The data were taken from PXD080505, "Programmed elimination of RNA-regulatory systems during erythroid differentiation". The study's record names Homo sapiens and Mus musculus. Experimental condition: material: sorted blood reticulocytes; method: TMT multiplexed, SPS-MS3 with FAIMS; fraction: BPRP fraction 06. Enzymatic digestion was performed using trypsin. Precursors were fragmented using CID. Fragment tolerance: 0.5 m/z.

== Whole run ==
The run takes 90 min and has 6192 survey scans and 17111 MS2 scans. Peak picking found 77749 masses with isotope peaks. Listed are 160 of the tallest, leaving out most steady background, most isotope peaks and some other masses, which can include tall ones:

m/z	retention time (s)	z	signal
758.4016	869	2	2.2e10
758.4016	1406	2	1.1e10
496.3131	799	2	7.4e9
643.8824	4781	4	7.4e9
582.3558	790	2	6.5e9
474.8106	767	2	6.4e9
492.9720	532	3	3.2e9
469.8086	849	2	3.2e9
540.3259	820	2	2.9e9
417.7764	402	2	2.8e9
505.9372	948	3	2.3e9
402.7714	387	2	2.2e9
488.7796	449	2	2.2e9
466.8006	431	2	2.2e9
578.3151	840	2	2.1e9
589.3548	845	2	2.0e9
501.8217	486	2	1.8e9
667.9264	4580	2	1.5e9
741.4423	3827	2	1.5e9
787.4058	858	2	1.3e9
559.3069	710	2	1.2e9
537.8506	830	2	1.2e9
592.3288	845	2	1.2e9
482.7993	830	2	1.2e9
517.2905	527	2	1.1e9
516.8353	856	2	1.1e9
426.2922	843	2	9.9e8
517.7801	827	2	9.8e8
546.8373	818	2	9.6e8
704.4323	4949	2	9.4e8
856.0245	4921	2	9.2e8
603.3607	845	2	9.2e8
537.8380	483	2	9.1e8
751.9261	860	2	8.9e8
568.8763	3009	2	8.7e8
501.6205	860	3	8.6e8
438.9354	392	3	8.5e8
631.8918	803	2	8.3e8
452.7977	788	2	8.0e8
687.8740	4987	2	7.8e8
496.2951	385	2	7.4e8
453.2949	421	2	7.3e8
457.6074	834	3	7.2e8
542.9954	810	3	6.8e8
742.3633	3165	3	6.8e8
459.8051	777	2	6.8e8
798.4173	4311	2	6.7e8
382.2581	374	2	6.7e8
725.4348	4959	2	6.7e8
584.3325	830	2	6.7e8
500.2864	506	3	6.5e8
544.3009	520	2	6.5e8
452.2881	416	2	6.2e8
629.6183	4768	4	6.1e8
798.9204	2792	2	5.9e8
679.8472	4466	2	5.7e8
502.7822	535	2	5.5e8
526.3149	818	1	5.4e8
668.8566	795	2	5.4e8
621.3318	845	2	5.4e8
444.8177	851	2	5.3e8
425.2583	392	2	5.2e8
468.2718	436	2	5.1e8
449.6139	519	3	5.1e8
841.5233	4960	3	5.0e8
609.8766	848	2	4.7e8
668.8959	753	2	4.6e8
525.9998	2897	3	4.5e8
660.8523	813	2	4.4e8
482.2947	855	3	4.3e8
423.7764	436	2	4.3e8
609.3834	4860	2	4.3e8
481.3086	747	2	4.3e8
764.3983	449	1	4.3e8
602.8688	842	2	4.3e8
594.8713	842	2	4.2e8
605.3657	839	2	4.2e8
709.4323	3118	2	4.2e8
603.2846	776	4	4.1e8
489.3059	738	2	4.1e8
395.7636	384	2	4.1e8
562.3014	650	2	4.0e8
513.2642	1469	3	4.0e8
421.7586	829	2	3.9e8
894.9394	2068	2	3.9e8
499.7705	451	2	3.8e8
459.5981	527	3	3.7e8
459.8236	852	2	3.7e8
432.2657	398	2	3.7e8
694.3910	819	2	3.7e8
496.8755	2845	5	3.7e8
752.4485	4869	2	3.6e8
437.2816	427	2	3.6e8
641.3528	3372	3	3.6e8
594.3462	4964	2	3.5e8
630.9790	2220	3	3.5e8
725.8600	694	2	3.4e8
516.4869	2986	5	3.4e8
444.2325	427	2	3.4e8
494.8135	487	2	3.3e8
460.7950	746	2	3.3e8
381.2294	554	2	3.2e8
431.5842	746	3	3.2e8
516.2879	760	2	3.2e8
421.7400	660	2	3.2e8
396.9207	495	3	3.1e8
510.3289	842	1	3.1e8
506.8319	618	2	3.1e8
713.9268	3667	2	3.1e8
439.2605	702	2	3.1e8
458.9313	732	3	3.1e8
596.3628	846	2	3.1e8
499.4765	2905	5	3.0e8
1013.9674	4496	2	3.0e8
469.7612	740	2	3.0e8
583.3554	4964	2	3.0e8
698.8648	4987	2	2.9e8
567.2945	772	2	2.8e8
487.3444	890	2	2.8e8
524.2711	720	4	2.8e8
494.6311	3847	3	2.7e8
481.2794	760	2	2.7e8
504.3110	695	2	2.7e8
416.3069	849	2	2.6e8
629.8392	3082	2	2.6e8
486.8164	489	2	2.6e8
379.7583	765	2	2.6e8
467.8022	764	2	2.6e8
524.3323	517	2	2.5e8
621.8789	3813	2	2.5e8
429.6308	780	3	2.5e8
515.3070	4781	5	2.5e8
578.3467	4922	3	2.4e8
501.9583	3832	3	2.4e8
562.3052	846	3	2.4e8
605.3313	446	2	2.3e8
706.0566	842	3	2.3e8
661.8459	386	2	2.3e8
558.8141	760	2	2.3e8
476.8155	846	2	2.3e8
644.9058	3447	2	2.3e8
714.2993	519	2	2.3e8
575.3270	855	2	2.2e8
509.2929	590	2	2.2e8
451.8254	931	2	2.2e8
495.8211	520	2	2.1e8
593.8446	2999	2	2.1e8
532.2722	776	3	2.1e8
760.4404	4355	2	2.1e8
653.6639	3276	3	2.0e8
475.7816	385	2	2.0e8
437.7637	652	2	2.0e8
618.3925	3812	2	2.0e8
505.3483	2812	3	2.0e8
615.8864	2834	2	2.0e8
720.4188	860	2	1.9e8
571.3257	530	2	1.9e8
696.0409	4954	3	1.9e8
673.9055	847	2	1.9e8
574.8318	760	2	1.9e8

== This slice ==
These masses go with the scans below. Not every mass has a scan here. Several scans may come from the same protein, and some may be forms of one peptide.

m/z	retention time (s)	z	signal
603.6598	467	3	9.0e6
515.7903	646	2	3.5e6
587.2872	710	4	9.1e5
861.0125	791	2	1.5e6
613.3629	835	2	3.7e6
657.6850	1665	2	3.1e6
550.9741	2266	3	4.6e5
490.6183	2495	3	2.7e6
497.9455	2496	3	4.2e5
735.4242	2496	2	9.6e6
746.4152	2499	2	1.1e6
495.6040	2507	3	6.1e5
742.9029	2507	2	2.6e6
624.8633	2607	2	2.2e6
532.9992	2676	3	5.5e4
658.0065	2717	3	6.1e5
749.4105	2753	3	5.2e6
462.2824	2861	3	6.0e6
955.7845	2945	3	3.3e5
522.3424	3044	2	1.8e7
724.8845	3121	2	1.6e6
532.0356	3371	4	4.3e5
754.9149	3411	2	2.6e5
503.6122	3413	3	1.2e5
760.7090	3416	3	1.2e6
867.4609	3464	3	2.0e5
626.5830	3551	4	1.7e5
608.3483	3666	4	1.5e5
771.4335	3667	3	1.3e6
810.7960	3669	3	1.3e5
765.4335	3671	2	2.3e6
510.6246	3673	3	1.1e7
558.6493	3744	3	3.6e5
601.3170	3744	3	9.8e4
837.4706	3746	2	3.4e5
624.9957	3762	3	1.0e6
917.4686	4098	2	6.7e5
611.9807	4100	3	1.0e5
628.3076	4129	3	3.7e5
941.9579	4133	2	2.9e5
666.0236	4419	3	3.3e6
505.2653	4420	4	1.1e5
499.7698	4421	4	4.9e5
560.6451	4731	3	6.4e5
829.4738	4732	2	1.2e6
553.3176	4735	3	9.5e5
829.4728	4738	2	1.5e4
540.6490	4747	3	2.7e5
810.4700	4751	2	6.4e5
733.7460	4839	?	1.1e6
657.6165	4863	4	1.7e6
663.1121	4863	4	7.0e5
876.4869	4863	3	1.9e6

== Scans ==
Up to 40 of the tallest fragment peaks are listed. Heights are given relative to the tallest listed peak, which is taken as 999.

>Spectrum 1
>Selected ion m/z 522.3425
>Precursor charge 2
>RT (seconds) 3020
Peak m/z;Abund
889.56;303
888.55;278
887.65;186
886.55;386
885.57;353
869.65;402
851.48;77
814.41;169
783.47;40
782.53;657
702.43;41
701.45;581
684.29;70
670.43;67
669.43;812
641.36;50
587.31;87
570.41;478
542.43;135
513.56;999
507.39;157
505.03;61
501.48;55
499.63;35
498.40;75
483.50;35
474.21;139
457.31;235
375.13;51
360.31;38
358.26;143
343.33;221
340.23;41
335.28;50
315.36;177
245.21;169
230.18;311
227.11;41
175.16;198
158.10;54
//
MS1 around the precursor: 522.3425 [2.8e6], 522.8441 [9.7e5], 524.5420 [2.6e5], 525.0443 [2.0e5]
Proposed sequence: (tmt)-INIVLSR
Posterior probability: 0.65
Alternatives: (tmt)-INLVLSR - 0.35
Mass alone cannot separate the I and L versions.
Interpreted peaks, taking the likeliest candidate:
158.10 y1-NH3
175.16 y1
245.21 y2-NH3
315.36 a1
343.33 b1
358.26 y3-NH3
375.13 y3
457.31 b2
474.21 y4
513.56 parent-H2O(2+)
542.43 a3
570.41 b3
587.31 y5
669.43 b4
670.43 b4 M+1
701.45 y6
702.43 y6 M+1
782.53 b5
783.47 b5 M+1
851.48 b6-H2O
869.65 b6

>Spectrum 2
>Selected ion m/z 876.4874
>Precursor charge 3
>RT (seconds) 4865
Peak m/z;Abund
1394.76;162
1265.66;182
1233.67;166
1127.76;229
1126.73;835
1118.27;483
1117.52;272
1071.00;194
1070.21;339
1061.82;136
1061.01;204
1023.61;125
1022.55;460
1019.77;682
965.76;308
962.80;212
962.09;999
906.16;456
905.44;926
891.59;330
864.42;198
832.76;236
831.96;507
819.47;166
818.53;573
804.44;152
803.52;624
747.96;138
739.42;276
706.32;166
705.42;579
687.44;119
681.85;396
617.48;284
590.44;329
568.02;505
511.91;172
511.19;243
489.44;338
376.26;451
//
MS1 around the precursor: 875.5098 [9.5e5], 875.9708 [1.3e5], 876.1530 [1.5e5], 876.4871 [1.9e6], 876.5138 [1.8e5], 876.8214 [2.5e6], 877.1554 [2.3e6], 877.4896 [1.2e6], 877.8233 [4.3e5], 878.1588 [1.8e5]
Proposed sequence: (tmt)-LHDINAQLVEDQGFLDTLK(tmt)
Posterior probability: 0.99
Interpreted peaks:
376.26 y1
489.44 y2
511.19 b7(2+)
568.02 b8(2+)
590.44 y3
617.48 b9(2+)
681.85 b10(2+)
687.44 y4-H2O
705.42 y4
706.32 y4 M+1
739.42 b11(2+)
803.52 b12(2+)
818.53 y5
819.47 y5 M+1
831.96 b13(2+)
905.44 b14(2+)
962.09 b15(2+)
965.76 y6
1019.77 b16(2+)
1022.55 y7
1023.61 y7 M+1
1061.01 b17-H2O(2+)
1070.21 b17(2+)
1117.52 b18-H2O(2+) or b8-NH3
1126.73 b18(2+)
1233.67 b9
1265.66 y9
1394.76 y10

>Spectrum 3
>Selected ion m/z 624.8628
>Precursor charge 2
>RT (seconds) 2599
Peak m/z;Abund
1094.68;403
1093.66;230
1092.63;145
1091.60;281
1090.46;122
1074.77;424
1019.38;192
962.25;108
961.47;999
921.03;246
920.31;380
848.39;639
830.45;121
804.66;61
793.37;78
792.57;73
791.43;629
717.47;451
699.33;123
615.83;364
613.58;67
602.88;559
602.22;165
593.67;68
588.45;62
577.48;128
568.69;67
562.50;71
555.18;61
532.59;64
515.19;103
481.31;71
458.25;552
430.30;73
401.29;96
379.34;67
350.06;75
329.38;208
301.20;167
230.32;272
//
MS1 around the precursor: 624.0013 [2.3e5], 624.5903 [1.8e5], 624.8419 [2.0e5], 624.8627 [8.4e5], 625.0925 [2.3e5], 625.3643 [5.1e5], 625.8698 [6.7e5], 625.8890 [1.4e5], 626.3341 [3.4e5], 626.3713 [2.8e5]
Proposed sequence: (tmt)-VEGTTMLIR
Posterior probability: 0.99
Interpreted peaks:
301.20 a1
329.38 b1
401.29 y3
430.30 a2
458.25 b2
515.19 b3
588.45 a4
615.83 parent-H2O(2+)
699.33 b5-H2O
717.47 b5
791.43 y7
792.57 y7 M+1
830.45 b6-H2O
848.39 b6
920.31 y8
961.47 b7
1074.77 b8

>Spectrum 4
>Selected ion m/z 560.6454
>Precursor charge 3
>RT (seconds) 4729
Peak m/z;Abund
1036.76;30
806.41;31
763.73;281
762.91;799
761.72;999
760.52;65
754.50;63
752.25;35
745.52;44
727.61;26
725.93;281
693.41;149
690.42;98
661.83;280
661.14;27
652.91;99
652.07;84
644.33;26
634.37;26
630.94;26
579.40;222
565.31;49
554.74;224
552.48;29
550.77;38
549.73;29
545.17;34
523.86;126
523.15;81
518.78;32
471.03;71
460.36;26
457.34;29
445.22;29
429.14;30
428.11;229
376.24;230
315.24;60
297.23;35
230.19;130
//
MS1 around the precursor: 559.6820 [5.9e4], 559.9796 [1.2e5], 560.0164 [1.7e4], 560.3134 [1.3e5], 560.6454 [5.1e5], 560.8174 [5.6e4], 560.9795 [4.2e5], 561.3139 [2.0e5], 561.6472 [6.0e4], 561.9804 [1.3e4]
Proposed sequence: (tmt)-AMIVFQSEFK(tmt) and a sodium ion in place of a proton (+21.982 Da), position not fixed by the fragments
Posterior probability: 0.90
Interpreted peaks:
376.24 y1
445.22 y5(2+)
460.36 b6(2+)
518.78 y6(2+)
523.15 y2
545.17 b3
554.74 parent-H2O(3+)
579.40 b8(2+)
644.33 b4
652.91 b9(2+)
690.42 y9(2+)
761.72 y4

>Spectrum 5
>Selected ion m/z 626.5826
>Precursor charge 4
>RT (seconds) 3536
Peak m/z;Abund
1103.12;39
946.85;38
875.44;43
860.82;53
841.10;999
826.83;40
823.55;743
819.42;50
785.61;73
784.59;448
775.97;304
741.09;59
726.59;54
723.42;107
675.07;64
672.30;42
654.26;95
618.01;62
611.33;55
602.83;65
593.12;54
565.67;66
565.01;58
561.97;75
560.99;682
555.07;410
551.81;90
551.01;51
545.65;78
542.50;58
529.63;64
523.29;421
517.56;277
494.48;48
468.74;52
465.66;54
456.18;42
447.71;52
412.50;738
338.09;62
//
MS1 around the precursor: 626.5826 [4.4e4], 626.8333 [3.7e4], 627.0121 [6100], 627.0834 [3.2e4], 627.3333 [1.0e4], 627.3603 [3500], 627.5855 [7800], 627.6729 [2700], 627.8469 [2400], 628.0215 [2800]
Proposed sequence: unidentified

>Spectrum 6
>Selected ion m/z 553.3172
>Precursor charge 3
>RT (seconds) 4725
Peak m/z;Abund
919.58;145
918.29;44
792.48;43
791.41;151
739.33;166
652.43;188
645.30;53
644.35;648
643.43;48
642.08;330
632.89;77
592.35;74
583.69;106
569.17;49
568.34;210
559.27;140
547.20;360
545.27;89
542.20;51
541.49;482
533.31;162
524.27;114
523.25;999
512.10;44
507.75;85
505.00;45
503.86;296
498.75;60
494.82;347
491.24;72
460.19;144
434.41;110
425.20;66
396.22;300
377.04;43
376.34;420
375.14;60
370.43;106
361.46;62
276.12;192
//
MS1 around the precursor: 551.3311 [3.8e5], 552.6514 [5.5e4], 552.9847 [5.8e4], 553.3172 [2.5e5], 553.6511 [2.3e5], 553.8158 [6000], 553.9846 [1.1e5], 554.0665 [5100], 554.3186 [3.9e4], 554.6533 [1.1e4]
Compared with scan 4, the neutral mass is about 21.98 Da lighter. The peaks in common include that scan's b3, b4, b6(2+), y1 and y2. Moved by the same mass, divided by the ion's charge: scan 4's b8(2+) to 568.34, b9(2+) to 642.08, y4 to 739.33, y5(2+) to 434.41, y6(2+) to 507.75.
Proposed sequence: (tmt)-AMIVFQSEFK(tmt)
Posterior probability: 0.99
Interpreted peaks:
370.43 y4(2+)
376.34 y1
396.22 b5(2+)
425.20 y5-H2O(2+)
434.41 y5(2+)
460.19 b6(2+)
494.82 b7-H2O(2+)
498.75 y6-H2O(2+)
503.86 b7(2+)
507.75 y6(2+)
523.25 y2
524.27 y2 M+1
545.27 b3
547.20 parent-H2O(3+)
559.27 b8-H2O(2+)
568.34 b8(2+)
632.89 b9-H2O(2+)
642.08 b9(2+)
644.35 b4
645.30 b4 M+1
652.43 y3
739.33 y4
791.41 b5
792.48 b5 M+1
919.58 b6

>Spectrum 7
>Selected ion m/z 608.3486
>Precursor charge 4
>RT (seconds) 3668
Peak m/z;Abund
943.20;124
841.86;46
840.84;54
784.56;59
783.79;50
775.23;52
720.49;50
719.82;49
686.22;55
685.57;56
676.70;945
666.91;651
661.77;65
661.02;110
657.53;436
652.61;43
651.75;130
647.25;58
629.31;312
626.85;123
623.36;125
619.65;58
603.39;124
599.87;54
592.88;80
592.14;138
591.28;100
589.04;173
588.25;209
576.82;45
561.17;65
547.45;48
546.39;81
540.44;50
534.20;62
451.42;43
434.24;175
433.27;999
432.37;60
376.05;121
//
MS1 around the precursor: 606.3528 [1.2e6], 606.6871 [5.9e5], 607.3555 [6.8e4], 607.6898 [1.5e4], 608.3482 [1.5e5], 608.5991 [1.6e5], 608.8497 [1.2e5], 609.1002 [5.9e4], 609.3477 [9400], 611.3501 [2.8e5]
Proposed sequence: (tmt)-VRPLNC(cam)IVAVSQNM(ox)GIGK(tmt)
Posterior probability: 0.99
Interpreted peaks:
376.05 y1 or y5(2+)
433.27 y2
434.24 y2 M+1
540.44 y8(2+)
546.39 y3
591.28 b8(2+)
603.39 y4
626.85 b9(2+)
676.70 b10(2+)
719.82 b11(2+)
943.20 b15(2+)

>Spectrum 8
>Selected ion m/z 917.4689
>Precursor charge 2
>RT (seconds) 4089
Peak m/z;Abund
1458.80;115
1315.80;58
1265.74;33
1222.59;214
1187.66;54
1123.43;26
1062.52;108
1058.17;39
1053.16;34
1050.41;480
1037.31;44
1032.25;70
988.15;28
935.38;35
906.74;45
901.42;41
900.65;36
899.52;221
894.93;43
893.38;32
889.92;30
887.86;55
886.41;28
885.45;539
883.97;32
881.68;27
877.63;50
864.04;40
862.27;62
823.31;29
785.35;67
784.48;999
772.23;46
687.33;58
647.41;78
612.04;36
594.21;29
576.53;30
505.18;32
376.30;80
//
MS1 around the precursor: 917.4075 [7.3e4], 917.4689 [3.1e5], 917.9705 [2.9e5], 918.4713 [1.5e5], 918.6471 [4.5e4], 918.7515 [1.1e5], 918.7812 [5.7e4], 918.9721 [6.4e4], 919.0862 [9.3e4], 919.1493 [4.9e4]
Proposed sequence: TSYFLC(cam)YDPPTIK(tmt)
Posterior probability: 0.99
Interpreted peaks:
376.30 y1
594.21 b5-H2O
612.04 y8(2+)
687.33 y4
772.23 b6
784.48 y5
785.35 y5 M+1
823.31 y11(2+)
899.52 y6
900.65 y6 M+1
935.38 b7
1050.41 b8
1062.52 y7
1222.59 y8
1458.80 b12

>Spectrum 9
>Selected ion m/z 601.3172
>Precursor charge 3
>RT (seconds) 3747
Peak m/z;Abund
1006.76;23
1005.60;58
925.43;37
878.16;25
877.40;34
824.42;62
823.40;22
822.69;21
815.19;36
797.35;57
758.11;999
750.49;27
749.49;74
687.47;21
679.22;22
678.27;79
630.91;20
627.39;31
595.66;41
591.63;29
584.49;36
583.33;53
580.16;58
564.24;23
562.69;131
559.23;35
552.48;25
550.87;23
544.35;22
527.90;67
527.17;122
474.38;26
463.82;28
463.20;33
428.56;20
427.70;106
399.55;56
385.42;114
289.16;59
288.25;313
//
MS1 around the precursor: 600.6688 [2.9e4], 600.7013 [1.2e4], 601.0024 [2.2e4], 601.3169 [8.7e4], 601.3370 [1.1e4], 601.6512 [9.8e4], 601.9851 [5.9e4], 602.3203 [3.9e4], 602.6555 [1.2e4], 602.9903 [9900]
Proposed sequence: (tmt)-MLWHGAQAGAFDLR
Posterior probability: 0.99
Interpreted peaks:
288.25 y2
427.70 b5(2+)
463.20 b6(2+)
474.38 b2
527.17 b7(2+)
562.69 b8(2+) or y11-H2O(2+)
678.27 y6
679.22 y6 M+1
758.11 b12(2+)
797.35 b4
877.40 y8
925.43 b6
1005.60 y10
1006.76 y10 M+1

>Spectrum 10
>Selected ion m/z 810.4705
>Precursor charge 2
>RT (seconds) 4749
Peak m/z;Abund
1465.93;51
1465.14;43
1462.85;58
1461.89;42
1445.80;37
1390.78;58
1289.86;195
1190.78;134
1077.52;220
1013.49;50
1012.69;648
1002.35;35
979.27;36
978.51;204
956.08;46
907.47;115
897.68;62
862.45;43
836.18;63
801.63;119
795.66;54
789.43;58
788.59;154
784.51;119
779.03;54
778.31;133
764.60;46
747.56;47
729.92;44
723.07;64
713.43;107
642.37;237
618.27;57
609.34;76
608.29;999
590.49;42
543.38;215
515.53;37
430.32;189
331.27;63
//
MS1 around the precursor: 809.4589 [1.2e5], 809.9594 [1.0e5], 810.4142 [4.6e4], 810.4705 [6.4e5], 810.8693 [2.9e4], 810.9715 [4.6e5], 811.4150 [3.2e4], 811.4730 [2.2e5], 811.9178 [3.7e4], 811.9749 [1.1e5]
Proposed sequence: (tmt)-TVIVAALDGTFQR
Posterior probability: 0.99
Interpreted peaks:
331.27 b1
430.32 b2
515.53 a3
543.38 b3
590.49 y5-H2O
608.29 y5
609.34 y5 M+1
642.37 b4
713.43 b5
784.51 b6
801.63 parent-H2O(2+)
897.68 b7
907.47 y8
978.51 y9
1012.69 b8
1077.52 y10
1190.78 y11
1289.86 y12
1445.80 b12

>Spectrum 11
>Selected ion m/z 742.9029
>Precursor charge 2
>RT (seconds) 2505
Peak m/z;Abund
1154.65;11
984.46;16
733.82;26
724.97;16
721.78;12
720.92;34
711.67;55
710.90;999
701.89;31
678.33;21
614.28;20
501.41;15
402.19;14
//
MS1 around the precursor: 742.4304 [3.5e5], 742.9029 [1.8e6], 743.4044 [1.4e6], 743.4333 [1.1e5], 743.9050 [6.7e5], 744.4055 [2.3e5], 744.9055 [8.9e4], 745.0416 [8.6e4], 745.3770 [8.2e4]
Proposed sequence: (tmt)-TAVLETM(ox)TAFR
Posterior probability: 0.90
Interpreted peaks:
402.19 b2
614.28 b4
733.82 parent-H2O(2+)

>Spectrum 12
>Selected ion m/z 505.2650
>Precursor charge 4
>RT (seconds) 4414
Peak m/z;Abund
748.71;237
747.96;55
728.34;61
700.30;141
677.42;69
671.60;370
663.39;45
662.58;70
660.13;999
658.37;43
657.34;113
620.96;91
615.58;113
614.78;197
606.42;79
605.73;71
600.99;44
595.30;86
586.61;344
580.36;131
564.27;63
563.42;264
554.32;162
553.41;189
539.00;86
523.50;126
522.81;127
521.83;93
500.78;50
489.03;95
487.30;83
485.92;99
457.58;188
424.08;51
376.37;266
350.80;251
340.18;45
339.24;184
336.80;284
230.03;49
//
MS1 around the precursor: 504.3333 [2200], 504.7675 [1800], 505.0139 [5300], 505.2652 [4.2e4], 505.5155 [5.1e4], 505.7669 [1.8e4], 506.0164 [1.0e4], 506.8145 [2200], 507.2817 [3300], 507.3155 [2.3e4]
Proposed sequence: unknown

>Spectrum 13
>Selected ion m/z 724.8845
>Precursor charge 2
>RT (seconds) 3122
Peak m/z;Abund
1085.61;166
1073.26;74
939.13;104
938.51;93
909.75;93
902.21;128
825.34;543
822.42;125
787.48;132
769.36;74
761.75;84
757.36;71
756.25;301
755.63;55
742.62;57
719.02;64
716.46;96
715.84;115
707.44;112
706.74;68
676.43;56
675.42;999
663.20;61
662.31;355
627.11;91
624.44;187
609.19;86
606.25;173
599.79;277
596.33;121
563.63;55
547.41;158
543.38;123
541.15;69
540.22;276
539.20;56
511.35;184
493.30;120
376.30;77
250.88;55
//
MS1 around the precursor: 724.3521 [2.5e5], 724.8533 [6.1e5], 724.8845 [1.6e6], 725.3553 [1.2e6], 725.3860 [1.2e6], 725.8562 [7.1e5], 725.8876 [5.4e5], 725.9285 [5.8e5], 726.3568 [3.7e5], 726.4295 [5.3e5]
Proposed sequence: SYIFIYDGNK(tmt)
Posterior probability: 0.99
Interpreted peaks:
376.30 y1
493.30 b4-H2O
511.35 b4
543.38 y7(2+)
547.41 y3
596.33 a5
599.79 y8(2+)
606.25 b5-H2O
624.44 b5
662.31 y4
663.20 y4 M+1
715.84 parent-H2O(2+)
769.36 b6-H2O
787.48 b6
825.34 y5
902.21 b7
938.51 y6
1085.61 y7

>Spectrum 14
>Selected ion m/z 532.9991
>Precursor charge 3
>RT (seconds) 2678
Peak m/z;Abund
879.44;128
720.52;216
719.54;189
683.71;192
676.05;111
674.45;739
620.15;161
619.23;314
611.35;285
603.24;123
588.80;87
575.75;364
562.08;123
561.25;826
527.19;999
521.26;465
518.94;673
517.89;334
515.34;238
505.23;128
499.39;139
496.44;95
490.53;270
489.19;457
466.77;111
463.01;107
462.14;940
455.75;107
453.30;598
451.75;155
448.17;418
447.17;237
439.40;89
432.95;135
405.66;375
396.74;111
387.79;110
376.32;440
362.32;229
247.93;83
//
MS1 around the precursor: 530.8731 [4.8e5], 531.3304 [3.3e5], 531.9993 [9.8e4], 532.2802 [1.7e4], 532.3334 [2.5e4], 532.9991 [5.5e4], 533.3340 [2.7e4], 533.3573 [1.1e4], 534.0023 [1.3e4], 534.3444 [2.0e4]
Proposed sequence: (tmt)-LGVHSSILNAK(tmt)
Posterior probability: 0.99
Interpreted peaks:
362.32 b5(2+)
376.32 y1
396.74 b6-H2O(2+)
405.66 b6(2+)
453.30 b7-H2O(2+)
462.14 b7(2+)
499.39 b3
518.94 b8(2+)
527.19 parent-H2O(3+)
561.25 y3
562.08 y3 M+1
575.75 b9(2+)
611.35 b10(2+)
674.45 y4

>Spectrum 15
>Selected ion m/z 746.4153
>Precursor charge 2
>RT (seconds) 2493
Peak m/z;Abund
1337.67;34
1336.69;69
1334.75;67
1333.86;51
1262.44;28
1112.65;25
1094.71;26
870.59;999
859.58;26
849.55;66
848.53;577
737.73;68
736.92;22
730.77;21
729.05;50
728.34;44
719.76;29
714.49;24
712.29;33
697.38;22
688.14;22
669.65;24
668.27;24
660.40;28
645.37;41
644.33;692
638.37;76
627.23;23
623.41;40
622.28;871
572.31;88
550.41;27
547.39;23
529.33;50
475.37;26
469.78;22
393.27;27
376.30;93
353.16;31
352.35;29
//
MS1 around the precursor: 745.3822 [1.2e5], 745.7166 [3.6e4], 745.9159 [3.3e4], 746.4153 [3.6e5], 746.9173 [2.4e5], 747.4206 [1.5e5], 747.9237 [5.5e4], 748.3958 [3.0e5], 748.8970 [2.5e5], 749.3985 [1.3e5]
Proposed sequence: (tmt)-YNDPIYVK(tmt) with a sodium ion in place of a proton (+21.982 Da) (unlocalised)
Posterior probability: 0.90
Interpreted peaks:
376.30 y1
393.27 b1
475.37 y2
550.41 y7(2+)
627.23 b3-NH3
638.37 y3
644.33 b3
645.37 b3 M+1
848.53 y5
849.55 y5 M+1

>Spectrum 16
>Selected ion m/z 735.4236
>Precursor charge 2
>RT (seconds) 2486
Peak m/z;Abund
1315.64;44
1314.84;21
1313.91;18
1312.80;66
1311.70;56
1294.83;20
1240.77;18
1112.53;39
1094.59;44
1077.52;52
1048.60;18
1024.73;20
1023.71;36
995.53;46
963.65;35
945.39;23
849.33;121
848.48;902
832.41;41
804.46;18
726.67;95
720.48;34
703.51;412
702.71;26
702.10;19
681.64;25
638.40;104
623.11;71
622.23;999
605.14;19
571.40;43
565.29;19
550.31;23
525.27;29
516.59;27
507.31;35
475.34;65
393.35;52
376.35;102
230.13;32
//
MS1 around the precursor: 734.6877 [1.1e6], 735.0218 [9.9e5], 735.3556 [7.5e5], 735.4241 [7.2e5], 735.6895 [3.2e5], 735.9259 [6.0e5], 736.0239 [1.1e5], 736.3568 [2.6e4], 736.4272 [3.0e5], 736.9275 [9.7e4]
Compared with scan 15, this peptide measures about 21.98 Da lighter. Shared peaks include that scan's b1, y1, y2, y3 and y5. Moved by the same mass: that scan's b3 to 622.23.
Proposed sequence: (tmt)-YNDPIYVK(tmt)
Posterior probability: 0.99
Interpreted peaks:
376.35 y1
393.35 b1
475.34 y2
507.31 b2
622.23 b3
623.11 b3 M+1
638.40 y3
726.67 parent-H2O(2+)
832.41 b5
848.48 y5
849.33 y5 M+1
963.65 y6
995.53 b6
1094.59 b7

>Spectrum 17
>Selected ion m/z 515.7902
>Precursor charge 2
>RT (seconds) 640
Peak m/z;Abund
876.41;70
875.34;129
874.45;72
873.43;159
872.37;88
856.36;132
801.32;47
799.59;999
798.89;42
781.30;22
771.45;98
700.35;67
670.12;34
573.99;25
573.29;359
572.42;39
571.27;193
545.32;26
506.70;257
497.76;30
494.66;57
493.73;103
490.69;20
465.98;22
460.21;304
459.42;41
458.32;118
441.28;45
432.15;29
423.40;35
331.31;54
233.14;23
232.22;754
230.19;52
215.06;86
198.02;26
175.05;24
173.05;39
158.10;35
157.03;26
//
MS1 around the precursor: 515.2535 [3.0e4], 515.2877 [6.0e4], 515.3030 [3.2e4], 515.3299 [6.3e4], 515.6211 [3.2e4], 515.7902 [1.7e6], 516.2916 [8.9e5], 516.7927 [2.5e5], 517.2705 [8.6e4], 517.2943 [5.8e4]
Proposed sequence: (tmt)-TELPEGR
Posterior probability: 0.99
Interpreted peaks:
157.03 y1-H2O
158.10 y1-NH3
175.05 y1
215.06 y2-NH3
232.22 y2
331.31 b1
432.15 a2
441.28 y4-NH3
458.32 y4
459.42 y4 M+1
460.21 b2
506.70 parent-H2O(2+)
545.32 a3
571.27 y5
572.42 y5 M+1
573.29 b3
700.35 y6
771.45 a5
781.30 b5-H2O
799.59 b5
856.36 b6

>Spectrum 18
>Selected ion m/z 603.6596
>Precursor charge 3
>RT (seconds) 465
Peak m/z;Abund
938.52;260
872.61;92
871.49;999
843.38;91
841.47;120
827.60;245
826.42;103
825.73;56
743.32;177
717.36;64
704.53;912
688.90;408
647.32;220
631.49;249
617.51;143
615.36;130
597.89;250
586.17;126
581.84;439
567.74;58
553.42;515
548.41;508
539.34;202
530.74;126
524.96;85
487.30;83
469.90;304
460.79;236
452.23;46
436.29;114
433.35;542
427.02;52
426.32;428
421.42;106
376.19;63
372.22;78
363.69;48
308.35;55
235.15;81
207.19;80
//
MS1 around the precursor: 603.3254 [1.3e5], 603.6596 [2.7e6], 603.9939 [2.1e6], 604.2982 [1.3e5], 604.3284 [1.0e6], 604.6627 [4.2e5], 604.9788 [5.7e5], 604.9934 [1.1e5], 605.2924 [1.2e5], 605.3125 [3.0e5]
Proposed sequence: (tmt)-EQQQQPHGVDGK(tmt)
Posterior probability: 0.99
Interpreted peaks:
308.35 b3(2+)
372.22 b4(2+)
376.19 y1
421.42 y6(2+)
433.35 y2
460.79 y7-H2O(2+)
469.90 y7(2+)
487.30 b2
524.96 y8-H2O(2+)
548.41 y3
553.42 b7(2+)
581.84 b8(2+)
615.36 b3
631.49 b9(2+)
647.32 y4
688.90 b10(2+)
704.53 y5
743.32 b4
841.47 y6
871.49 b5
872.61 b5 M+1
938.52 y7

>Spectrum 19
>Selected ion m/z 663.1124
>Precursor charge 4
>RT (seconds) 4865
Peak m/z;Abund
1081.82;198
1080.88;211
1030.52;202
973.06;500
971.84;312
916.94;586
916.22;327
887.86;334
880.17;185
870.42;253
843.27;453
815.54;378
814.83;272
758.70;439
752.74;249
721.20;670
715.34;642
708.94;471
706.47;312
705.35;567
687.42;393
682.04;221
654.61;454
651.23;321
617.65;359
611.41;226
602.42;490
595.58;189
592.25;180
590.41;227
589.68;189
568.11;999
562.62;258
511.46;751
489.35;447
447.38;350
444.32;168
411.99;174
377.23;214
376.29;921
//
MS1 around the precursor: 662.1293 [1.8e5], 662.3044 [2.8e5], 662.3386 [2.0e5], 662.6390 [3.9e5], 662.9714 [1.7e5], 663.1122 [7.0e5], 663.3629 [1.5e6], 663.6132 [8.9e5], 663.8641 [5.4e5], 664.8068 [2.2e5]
Relative to scan 2, this peptide measures about 21.98 Da heavier. Recurring here: scan 2's b7(2+), b8(2+), b9(2+), b10(2+), y1, y2, y3 and y4. Shifted by that mass, divided by the ion's charge: that scan's b13(2+) to 843.27, b15(2+) to 973.06, b16(2+) to 1030.52, b17(2+) to 1080.88.
Proposed sequence: (tmt)-LHDINAQLVEDQGFLDTLK(tmt), carrying a sodium ion in place of a proton (+21.982 Da) at an undetermined site
Posterior probability: 0.90
Interpreted peaks:
376.29 y1
377.23 y1 M+1
411.99 b5(2+)
447.38 b6(2+)
489.35 y2
511.46 b7(2+)
568.11 b8(2+)
590.41 y3
595.58 b3
617.65 b9(2+)
682.04 b10(2+)
705.35 y4
706.47 y4 M+1
708.94 y10(2+)
758.70 y11(2+)
814.83 y12(2+) or b12(2+)
843.27 b13(2+)
870.42 y13-NH3(2+) or y13-H2O(2+)
916.94 b14(2+)
971.84 y15(2+)
973.06 b15(2+)
1030.52 b16(2+)
1080.88 b17(2+)

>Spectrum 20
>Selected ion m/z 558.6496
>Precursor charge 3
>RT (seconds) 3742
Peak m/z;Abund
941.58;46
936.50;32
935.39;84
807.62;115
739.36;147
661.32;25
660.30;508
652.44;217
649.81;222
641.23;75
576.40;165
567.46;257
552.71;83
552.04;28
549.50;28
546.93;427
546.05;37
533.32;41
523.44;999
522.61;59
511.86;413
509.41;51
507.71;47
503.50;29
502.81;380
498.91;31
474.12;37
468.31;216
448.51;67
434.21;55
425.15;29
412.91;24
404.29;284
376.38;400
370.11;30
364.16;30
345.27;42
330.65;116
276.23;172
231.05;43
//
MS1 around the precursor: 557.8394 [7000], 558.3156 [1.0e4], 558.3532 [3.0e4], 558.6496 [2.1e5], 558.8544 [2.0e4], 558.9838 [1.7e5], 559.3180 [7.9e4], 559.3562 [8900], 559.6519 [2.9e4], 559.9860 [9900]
Relative to scan 6, the neutral mass is about 16.00 Da heavier. The peaks in common include scan 6's y1, y2, y3, y4, y5(2+) and y6(2+). Moved by the same mass, divided by the ion's charge: scan 6's b4 to 660.30, b5 to 807.62, b5(2+) to 404.29, b6 to 935.39, b6(2+) to 468.31.
Proposed sequence: (tmt)-AM(ox)IVFQSEFK(tmt)
Posterior probability: 0.99
Interpreted peaks:
376.38 y1
404.29 b5(2+)
434.21 y5(2+)
448.51 b2
468.31 b6(2+)
498.91 y6-H2O(2+)
502.81 b7-H2O(2+)
507.71 y6(2+)
511.86 b7(2+)
523.44 y2
533.32 a3
552.71 parent-H2O(3+)
567.46 b8-H2O(2+)
576.40 b8(2+)
649.81 b9(2+)
652.44 y3
660.30 b4
661.32 b4 M+1
739.36 y4
807.62 b5
935.39 b6
936.50 b6 M+1

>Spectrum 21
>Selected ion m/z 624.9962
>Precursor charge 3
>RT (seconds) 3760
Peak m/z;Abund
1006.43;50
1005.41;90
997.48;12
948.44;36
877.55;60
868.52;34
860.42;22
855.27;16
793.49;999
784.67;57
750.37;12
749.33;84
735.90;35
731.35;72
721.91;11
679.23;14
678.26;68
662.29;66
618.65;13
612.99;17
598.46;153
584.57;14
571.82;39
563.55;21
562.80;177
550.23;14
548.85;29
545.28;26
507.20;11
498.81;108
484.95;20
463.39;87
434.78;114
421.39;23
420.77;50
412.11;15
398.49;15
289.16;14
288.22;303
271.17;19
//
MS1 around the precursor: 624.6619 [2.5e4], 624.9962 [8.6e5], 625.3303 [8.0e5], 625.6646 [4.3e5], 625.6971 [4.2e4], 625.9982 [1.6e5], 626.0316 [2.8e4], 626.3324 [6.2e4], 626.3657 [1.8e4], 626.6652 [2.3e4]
Against scan 9, this peptide measures about 71.04 Da heavier. The peaks in common include that scan's y2, y6, y8 and y10. Moved by the same mass, divided by the ion's charge: scan 9's b2 to 545.28 (b3 here), b4 to 868.52 (b5 here), b5(2+) to 463.39 (b6(2+) here), b6(2+) to 498.81 (b7(2+) here), b12(2+) to 793.49 (b13(2+) here).
Proposed sequence: (tmt)-AMLWHGAQAGAFDLR
Posterior probability: 0.99
Interpreted peaks:
288.22 y2
434.78 b5(2+)
463.39 b6(2+)
498.81 b7(2+)
545.28 b3
562.80 b8(2+) or y11-H2O(2+)
571.82 y11(2+)
598.46 b9(2+)
662.29 b11(2+)
678.26 y6
679.23 y6 M+1
731.35 b4
735.90 b12(2+)
749.33 y7
750.37 y7 M+1
793.49 b13(2+)
860.42 y8-NH3
868.52 b5
877.55 y8
948.44 y9
1005.41 y10
1006.43 y10 M+1

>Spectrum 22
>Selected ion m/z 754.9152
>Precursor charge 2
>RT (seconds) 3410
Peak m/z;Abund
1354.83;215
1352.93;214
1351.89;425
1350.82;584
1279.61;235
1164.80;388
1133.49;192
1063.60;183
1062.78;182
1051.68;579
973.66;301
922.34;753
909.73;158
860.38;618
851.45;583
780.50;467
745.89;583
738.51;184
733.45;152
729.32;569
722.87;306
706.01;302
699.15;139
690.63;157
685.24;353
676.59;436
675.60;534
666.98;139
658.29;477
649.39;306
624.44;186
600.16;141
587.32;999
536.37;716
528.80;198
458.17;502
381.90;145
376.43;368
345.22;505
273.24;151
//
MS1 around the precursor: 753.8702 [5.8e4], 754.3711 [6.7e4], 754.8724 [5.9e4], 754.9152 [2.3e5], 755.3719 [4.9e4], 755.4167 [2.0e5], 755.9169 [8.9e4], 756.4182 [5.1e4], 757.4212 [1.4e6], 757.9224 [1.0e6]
Proposed sequence: (tmt)-DLEAAMLC(cam)K(tmt)
Posterior probability: 0.99
Interpreted peaks:
345.22 b1
376.43 y1
458.17 b2
536.37 y2
587.32 b3
649.39 y3
658.29 b4
729.32 b5
745.89 parent-H2O(2+)
780.50 y4
851.45 y5
860.38 b6
922.34 y6
973.66 b7
1051.68 y7
1133.49 b8
1164.80 y8

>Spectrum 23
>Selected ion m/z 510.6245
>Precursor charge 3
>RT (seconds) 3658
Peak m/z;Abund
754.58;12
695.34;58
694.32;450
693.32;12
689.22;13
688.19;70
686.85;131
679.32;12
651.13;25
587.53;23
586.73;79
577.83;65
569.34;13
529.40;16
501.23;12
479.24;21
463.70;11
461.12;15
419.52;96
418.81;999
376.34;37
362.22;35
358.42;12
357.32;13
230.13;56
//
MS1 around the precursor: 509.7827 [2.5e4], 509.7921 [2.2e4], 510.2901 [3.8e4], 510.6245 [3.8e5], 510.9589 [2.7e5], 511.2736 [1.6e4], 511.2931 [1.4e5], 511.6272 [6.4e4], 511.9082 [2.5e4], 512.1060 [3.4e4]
Proposed sequence: (tmt)-YSVDIPLDK(tmt) + a sodium ion in place of a proton (+21.982 Da) (site open)
Posterior probability: 0.90
Interpreted peaks:
362.22 y4(2+)
376.34 y1
418.81 y5(2+)
577.83 b8(2+)
694.32 b4
695.34 b4 M+1

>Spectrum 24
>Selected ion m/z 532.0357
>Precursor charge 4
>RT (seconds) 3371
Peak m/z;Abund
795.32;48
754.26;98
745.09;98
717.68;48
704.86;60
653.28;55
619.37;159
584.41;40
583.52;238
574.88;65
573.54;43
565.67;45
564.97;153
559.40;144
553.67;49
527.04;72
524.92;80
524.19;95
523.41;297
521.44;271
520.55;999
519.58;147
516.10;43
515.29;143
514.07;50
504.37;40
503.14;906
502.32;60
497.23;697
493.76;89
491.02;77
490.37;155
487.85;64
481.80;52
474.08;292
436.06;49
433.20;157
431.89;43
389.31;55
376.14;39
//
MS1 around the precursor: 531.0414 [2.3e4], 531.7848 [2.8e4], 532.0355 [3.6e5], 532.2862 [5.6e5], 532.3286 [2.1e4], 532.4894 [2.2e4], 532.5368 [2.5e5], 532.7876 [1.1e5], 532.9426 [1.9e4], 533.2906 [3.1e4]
Proposed sequence: no confident match

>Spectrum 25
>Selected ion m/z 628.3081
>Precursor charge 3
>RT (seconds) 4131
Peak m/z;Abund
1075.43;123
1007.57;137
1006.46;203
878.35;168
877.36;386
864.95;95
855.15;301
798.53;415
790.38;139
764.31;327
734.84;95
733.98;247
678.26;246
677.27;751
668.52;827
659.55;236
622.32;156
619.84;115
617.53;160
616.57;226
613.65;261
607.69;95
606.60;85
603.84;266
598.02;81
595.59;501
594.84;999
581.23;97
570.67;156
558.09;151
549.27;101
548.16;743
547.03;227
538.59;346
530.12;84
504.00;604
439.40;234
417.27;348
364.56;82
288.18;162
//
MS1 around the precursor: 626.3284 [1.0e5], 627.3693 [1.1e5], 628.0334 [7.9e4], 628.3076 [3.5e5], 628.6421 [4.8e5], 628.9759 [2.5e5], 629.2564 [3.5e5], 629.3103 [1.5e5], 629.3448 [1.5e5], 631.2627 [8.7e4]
Proposed sequence: (tmt)-AC(cam)SSELESLEMELR
Posterior probability: 0.99
Interpreted peaks:
288.18 y2
417.27 y3
439.40 y7(2+)
504.00 y8(2+) or b7(2+)
548.16 y4 or b3
594.84 b9-H2O(2+)
603.84 b9(2+)
622.32 parent-H2O(3+)
668.52 y11(2+) or b10(2+)
677.27 y5
678.26 y5 M+1
733.98 b11(2+)
764.31 b5
790.38 y6
798.53 b12(2+)
855.15 b13(2+)
877.36 y7 or b6
1006.46 y8 or b7
1075.43 b8-H2O

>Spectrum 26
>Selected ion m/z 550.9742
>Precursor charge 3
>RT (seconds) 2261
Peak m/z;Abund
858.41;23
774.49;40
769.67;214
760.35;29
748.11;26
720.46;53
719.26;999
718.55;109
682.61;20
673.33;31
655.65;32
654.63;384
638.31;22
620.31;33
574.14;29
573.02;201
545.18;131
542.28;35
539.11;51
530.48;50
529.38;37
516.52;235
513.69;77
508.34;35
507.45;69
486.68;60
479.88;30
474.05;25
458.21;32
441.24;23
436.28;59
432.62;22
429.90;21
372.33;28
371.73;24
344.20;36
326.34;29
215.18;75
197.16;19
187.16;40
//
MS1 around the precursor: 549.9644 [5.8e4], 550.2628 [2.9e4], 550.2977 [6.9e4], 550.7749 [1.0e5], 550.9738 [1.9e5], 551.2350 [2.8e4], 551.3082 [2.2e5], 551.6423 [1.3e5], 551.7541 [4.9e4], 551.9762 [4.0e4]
Proposed sequence: ITEYLC(cam)EPLRK(tmt)
Posterior probability: 0.99
Interpreted peaks:
187.16 a2
197.16 b2-H2O
215.18 b2
344.20 b3
436.28 y5(2+)
516.52 y6(2+)
545.18 parent-H2O(3+)
573.02 y7(2+)
620.31 b5
638.31 b10(2+)
654.63 y8(2+)
719.26 y9(2+)
769.67 y10(2+)

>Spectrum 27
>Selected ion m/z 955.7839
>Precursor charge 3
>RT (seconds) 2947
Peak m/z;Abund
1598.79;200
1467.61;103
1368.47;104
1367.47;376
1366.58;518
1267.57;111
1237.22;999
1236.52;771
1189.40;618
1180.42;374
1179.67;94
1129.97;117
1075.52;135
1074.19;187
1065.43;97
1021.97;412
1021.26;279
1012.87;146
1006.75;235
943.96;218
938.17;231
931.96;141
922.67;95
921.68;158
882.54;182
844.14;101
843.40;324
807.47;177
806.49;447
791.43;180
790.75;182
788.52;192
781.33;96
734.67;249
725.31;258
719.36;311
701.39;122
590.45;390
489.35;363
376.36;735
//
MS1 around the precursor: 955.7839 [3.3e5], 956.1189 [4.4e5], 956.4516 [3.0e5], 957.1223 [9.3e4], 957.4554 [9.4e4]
Proposed sequence: (tmt)-SESQC(cam)DEDSVTMSSSSLSETLK(tmt)
Posterior probability: 0.99
Interpreted peaks:
376.36 y1
489.35 y2
590.45 y3
701.39 y4-H2O
719.36 y4
725.31 b11-H2O(2+)
734.67 b11(2+)
788.52 y5-H2O
790.75 b12-H2O(2+) or y13-H2O(2+)
806.49 y5
807.47 y5 M+1
843.40 b13(2+) or y14(2+)
921.68 b15-H2O(2+)
1006.75 y7
1065.43 b7
1074.19 b18(2+)
1075.52 y8-H2O
1180.42 b8
1189.40 b20(2+)
1236.52 b21-H2O(2+)
1267.57 b9 or y10
1366.58 b10
1367.47 b10 M+1
1467.61 b11
1598.79 y13 or b12

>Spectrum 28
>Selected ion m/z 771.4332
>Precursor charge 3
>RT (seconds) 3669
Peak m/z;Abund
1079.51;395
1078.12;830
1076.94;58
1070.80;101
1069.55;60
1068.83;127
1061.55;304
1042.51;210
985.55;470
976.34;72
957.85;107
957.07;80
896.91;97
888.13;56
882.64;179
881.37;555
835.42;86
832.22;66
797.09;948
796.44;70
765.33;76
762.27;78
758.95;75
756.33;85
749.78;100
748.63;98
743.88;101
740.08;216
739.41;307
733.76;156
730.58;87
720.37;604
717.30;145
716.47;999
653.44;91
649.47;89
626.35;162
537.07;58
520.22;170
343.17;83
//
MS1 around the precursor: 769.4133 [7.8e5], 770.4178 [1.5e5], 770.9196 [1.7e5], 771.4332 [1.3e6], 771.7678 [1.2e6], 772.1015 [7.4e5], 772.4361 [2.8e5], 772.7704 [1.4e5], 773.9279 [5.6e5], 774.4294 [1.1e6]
Proposed sequence: (tmt)-LGPGVIDLTRPEDAEGSK(tmt)
Posterior probability: 0.99
Interpreted peaks:
343.17 b1
520.22 y3
626.35 b10(2+)
649.47 y4
653.44 b5
716.47 y11(2+)
720.37 y5
730.58 b12-H2O(2+)
739.41 b12(2+)
748.63 b6-H2O
797.09 b13(2+)
835.42 y6
881.37 b7
888.13 b15-H2O(2+)
896.91 b15(2+)
957.07 y16(2+)
985.55 y17(2+)
1061.55 y8

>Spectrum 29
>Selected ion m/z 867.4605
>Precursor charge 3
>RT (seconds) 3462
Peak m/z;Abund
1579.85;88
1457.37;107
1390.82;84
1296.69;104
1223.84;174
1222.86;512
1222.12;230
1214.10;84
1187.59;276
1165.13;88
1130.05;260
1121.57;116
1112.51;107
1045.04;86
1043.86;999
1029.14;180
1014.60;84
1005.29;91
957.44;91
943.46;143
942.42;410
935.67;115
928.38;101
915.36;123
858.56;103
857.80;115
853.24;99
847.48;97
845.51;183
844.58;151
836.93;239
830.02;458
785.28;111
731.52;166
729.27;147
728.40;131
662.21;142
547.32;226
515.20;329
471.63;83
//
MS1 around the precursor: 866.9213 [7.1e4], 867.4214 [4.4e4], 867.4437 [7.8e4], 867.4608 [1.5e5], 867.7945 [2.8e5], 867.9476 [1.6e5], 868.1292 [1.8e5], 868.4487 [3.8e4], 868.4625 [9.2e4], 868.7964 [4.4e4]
Proposed sequence: (tmt)-LGDSELALVC(cam)SQRPASLSQSPR
Posterior probability: 0.99
Interpreted peaks:
515.20 b3
728.40 y13-H2O(2+) or y20-H2O(3+)
731.52 b5
830.02 b13(2+)
844.58 b6
845.51 y8
915.36 b7
935.67 y17(2+)
942.42 y9
943.46 y9 M+1
957.44 b16(2+)
1005.29 b17-H2O(2+)
1043.86 y19(2+)
1112.51 b19-H2O(2+)
1121.57 b19(2+)
1130.05 y21(2+)
1165.13 b20(2+)
1214.10 b21(2+)
1296.69 y12-NH3

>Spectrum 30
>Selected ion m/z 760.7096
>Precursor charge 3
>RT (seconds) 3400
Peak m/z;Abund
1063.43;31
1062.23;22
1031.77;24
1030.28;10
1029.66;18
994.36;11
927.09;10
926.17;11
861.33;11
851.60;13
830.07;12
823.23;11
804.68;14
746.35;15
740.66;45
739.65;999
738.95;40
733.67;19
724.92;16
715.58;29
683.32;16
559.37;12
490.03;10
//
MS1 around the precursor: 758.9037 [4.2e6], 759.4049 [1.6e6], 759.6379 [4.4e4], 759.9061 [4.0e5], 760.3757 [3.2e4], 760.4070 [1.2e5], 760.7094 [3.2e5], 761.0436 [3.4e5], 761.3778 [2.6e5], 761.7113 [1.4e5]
Proposed sequence: no peptide assigned

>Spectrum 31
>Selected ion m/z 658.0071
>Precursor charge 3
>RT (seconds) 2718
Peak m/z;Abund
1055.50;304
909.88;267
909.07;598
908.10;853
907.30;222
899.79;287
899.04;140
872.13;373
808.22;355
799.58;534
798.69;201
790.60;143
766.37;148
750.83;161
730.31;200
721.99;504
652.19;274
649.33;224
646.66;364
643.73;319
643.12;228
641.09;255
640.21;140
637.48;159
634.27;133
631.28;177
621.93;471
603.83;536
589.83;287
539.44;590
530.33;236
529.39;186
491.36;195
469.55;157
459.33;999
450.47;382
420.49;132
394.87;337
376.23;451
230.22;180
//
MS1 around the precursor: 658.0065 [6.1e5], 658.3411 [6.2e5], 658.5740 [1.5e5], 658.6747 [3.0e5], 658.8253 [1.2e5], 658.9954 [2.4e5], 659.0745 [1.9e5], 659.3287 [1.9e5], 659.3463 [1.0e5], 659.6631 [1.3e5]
Proposed sequence: no reliable match

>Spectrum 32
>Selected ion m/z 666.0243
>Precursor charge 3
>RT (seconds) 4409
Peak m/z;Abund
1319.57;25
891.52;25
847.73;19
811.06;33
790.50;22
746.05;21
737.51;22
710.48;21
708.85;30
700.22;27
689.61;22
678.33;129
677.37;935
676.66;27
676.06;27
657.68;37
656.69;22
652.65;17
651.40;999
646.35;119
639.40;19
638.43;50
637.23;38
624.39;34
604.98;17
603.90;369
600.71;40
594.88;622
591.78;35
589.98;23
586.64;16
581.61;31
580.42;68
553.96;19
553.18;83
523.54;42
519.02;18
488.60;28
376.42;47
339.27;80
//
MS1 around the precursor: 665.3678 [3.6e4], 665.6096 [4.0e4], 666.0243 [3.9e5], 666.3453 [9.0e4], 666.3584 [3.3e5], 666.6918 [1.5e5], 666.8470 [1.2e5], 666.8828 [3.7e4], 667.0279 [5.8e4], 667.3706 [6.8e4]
Proposed sequence: (tmt)-EGFHFEETLPGFK(tmt)
Posterior probability: 0.99
Interpreted peaks:
339.27 y4(2+)
376.42 y1
488.60 b6(2+)
523.54 y2
553.18 b7(2+)
580.42 y3
581.61 y3 M+1
594.88 b8-H2O(2+)
603.90 b8(2+)
651.40 b9-H2O(2+)
677.37 y4
678.33 y4 M+1
737.51 b11(2+)
790.50 y5
891.52 y6
1319.57 b9

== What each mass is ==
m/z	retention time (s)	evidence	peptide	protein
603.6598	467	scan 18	(tmt)-EQQQQPHGVDGK(tmt)	Sox6
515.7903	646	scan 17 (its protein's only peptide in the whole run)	(tmt)-TELPEGR	Capn5 (or a close relative) (rests on one peptide)
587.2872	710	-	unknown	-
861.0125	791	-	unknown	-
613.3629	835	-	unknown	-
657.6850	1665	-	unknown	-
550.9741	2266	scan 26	ITEYLC(cam)EPLRK(tmt)	Ap1b1 (or a close relative)
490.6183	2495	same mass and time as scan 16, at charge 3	(tmt)-YNDPIYVK(tmt)	Ap1b1 (or a close relative)
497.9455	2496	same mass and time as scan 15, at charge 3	(tmt)-YNDPIYVK(tmt) with a sodium ion in place of a proton (+21.982 Da) (unlocalised)	Ap1b1 (or a close relative)
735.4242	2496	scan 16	(tmt)-YNDPIYVK(tmt)	Ap1b1 (or a close relative)
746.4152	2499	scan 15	(tmt)-YNDPIYVK(tmt) and a sodium ion in place of a proton (+21.982 Da), position not fixed by the fragments	Ap1b1 (or a close relative)
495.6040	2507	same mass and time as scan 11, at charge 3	(tmt)-TAVLETM(ox)TAFR	Alad
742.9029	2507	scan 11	(tmt)-TAVLETM(ox)TAFR	Alad
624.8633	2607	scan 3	(tmt)-VEGTTMLIR	Iba57
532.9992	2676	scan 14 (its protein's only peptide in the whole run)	(tmt)-LGVHSSILNAK(tmt)	Morc3 (rests on one peptide)
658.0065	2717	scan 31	unknown	-
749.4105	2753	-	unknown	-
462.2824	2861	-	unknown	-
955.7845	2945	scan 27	(tmt)-SESQC(cam)DEDSVTMSSSSLSETLK(tmt)	Tsc1
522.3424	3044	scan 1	(tmt)-INIVLSR (I or L uncertain)	Dhfr (or a close relative)
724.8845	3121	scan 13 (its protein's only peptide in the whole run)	SYIFIYDGNK(tmt)	Cd47 (or a close relative) (rests on one peptide)
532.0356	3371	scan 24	unknown	-
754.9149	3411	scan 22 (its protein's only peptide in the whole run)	(tmt)-DLEAAMLC(cam)K(tmt)	Mical3 (rests on one peptide)
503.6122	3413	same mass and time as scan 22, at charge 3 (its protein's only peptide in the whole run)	(tmt)-DLEAAMLC(cam)K(tmt)	Mical3 (rests on one peptide)
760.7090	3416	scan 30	unknown	-
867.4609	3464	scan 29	(tmt)-LGDSELALVC(cam)SQRPASLSQSPR	Wdr91
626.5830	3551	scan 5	unknown	-
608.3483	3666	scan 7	(tmt)-VRPLNC(cam)IVAVSQNM(ox)GIGK(tmt)	Dhfr
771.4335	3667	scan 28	(tmt)-LGPGVIDLTRPEDAEGSK(tmt)	Sox6
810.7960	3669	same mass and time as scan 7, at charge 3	(tmt)-VRPLNC(cam)IVAVSQNM(ox)GIGK(tmt)	Dhfr
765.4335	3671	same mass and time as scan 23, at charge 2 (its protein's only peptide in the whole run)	(tmt)-YSVDIPLDK(tmt) plus a sodium ion in place of a proton (+21.982 Da), site not determined	Rpl27 (rests on one peptide)
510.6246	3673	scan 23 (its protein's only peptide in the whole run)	(tmt)-YSVDIPLDK(tmt) plus a sodium ion in place of a proton (+21.982 Da), site not determined	Rpl27 (rests on one peptide)
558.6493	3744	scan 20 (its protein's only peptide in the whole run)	(tmt)-AM(ox)IVFQSEFK(tmt)	Tspan8 (rests on one peptide)
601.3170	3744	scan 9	(tmt)-MLWHGAQAGAFDLR	Alad
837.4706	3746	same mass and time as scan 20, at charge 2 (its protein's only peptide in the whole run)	(tmt)-AM(ox)IVFQSEFK(tmt)	Tspan8 (rests on one peptide)
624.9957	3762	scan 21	(tmt)-AMLWHGAQAGAFDLR	Alad
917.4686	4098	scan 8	TSYFLC(cam)YDPPTIK(tmt)	Pgm2l1
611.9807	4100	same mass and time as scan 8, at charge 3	TSYFLC(cam)YDPPTIK(tmt)	Pgm2l1
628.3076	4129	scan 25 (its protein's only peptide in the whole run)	(tmt)-AC(cam)SSELESLEMELR	Gsdmd (rests on one peptide)
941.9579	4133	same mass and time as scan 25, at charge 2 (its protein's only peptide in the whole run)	(tmt)-AC(cam)SSELESLEMELR	Gsdmd (rests on one peptide)
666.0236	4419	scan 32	(tmt)-EGFHFEETLPGFK(tmt)	Pgm2l1
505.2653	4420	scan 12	unknown	-
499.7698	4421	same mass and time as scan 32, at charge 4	(tmt)-EGFHFEETLPGFK(tmt)	Pgm2l1
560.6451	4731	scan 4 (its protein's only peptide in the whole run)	(tmt)-AMIVFQSEFK(tmt) with a sodium ion in place of a proton (+21.982 Da); the site is not settled	Tspan8 (rests on one peptide)
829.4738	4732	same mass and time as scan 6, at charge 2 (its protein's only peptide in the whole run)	(tmt)-AMIVFQSEFK(tmt)	Tspan8 (rests on one peptide)
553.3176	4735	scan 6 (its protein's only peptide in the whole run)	(tmt)-AMIVFQSEFK(tmt)	Tspan8 (rests on one peptide)
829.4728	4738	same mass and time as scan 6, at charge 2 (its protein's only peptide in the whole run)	(tmt)-AMIVFQSEFK(tmt)	Tspan8 (rests on one peptide)
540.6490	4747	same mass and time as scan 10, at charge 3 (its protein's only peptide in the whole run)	(tmt)-TVIVAALDGTFQR	Tk1 (rests on one peptide)
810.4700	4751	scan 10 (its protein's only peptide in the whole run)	(tmt)-TVIVAALDGTFQR	Tk1 (rests on one peptide)
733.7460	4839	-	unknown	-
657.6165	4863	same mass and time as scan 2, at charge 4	(tmt)-LHDINAQLVEDQGFLDTLK(tmt)	Ap1b1
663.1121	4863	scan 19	(tmt)-LHDINAQLVEDQGFLDTLK(tmt) with a sodium ion in place of a proton (+21.982 Da); the site is not settled	Ap1b1
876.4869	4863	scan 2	(tmt)-LHDINAQLVEDQGFLDTLK(tmt)	Ap1b1

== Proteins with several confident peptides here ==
- Scans 1 and 7: 2 peptides of Dihydrofolate reductase (Dhfr, P00375). These scans cover residues 2-19 and 72-78 of its 187 residues. 1 of the peptides could also come from a close relative.
- Scans 2, 15, 16, 19 and 26: 3 peptides of AP-1 complex subunit beta-1 (Ap1b1, O35643). These scans cover residues 118-128, 148-166 and 328-335 of its 943 residues. 2 of the peptides could also come from a close relative.
- Scans 8 and 32: 2 peptides of Glucose 1,6-bisphosphate synthase (Pgm2l1, Q8CAA7). These scans cover residues 400-412 and 488-500 of its 621 residues.
- Scans 9, 11 and 21: 3 peptides of Delta-aminolevulinic acid dehydratase (Alad, P10518). These scans cover residues 283-308 of its 330 residues.
- Scans 18 and 28: 2 peptides of Transcription factor SOX-6 (Sox6, P40645). These scans cover residues 513-524 and 562-579 of its 827 residues.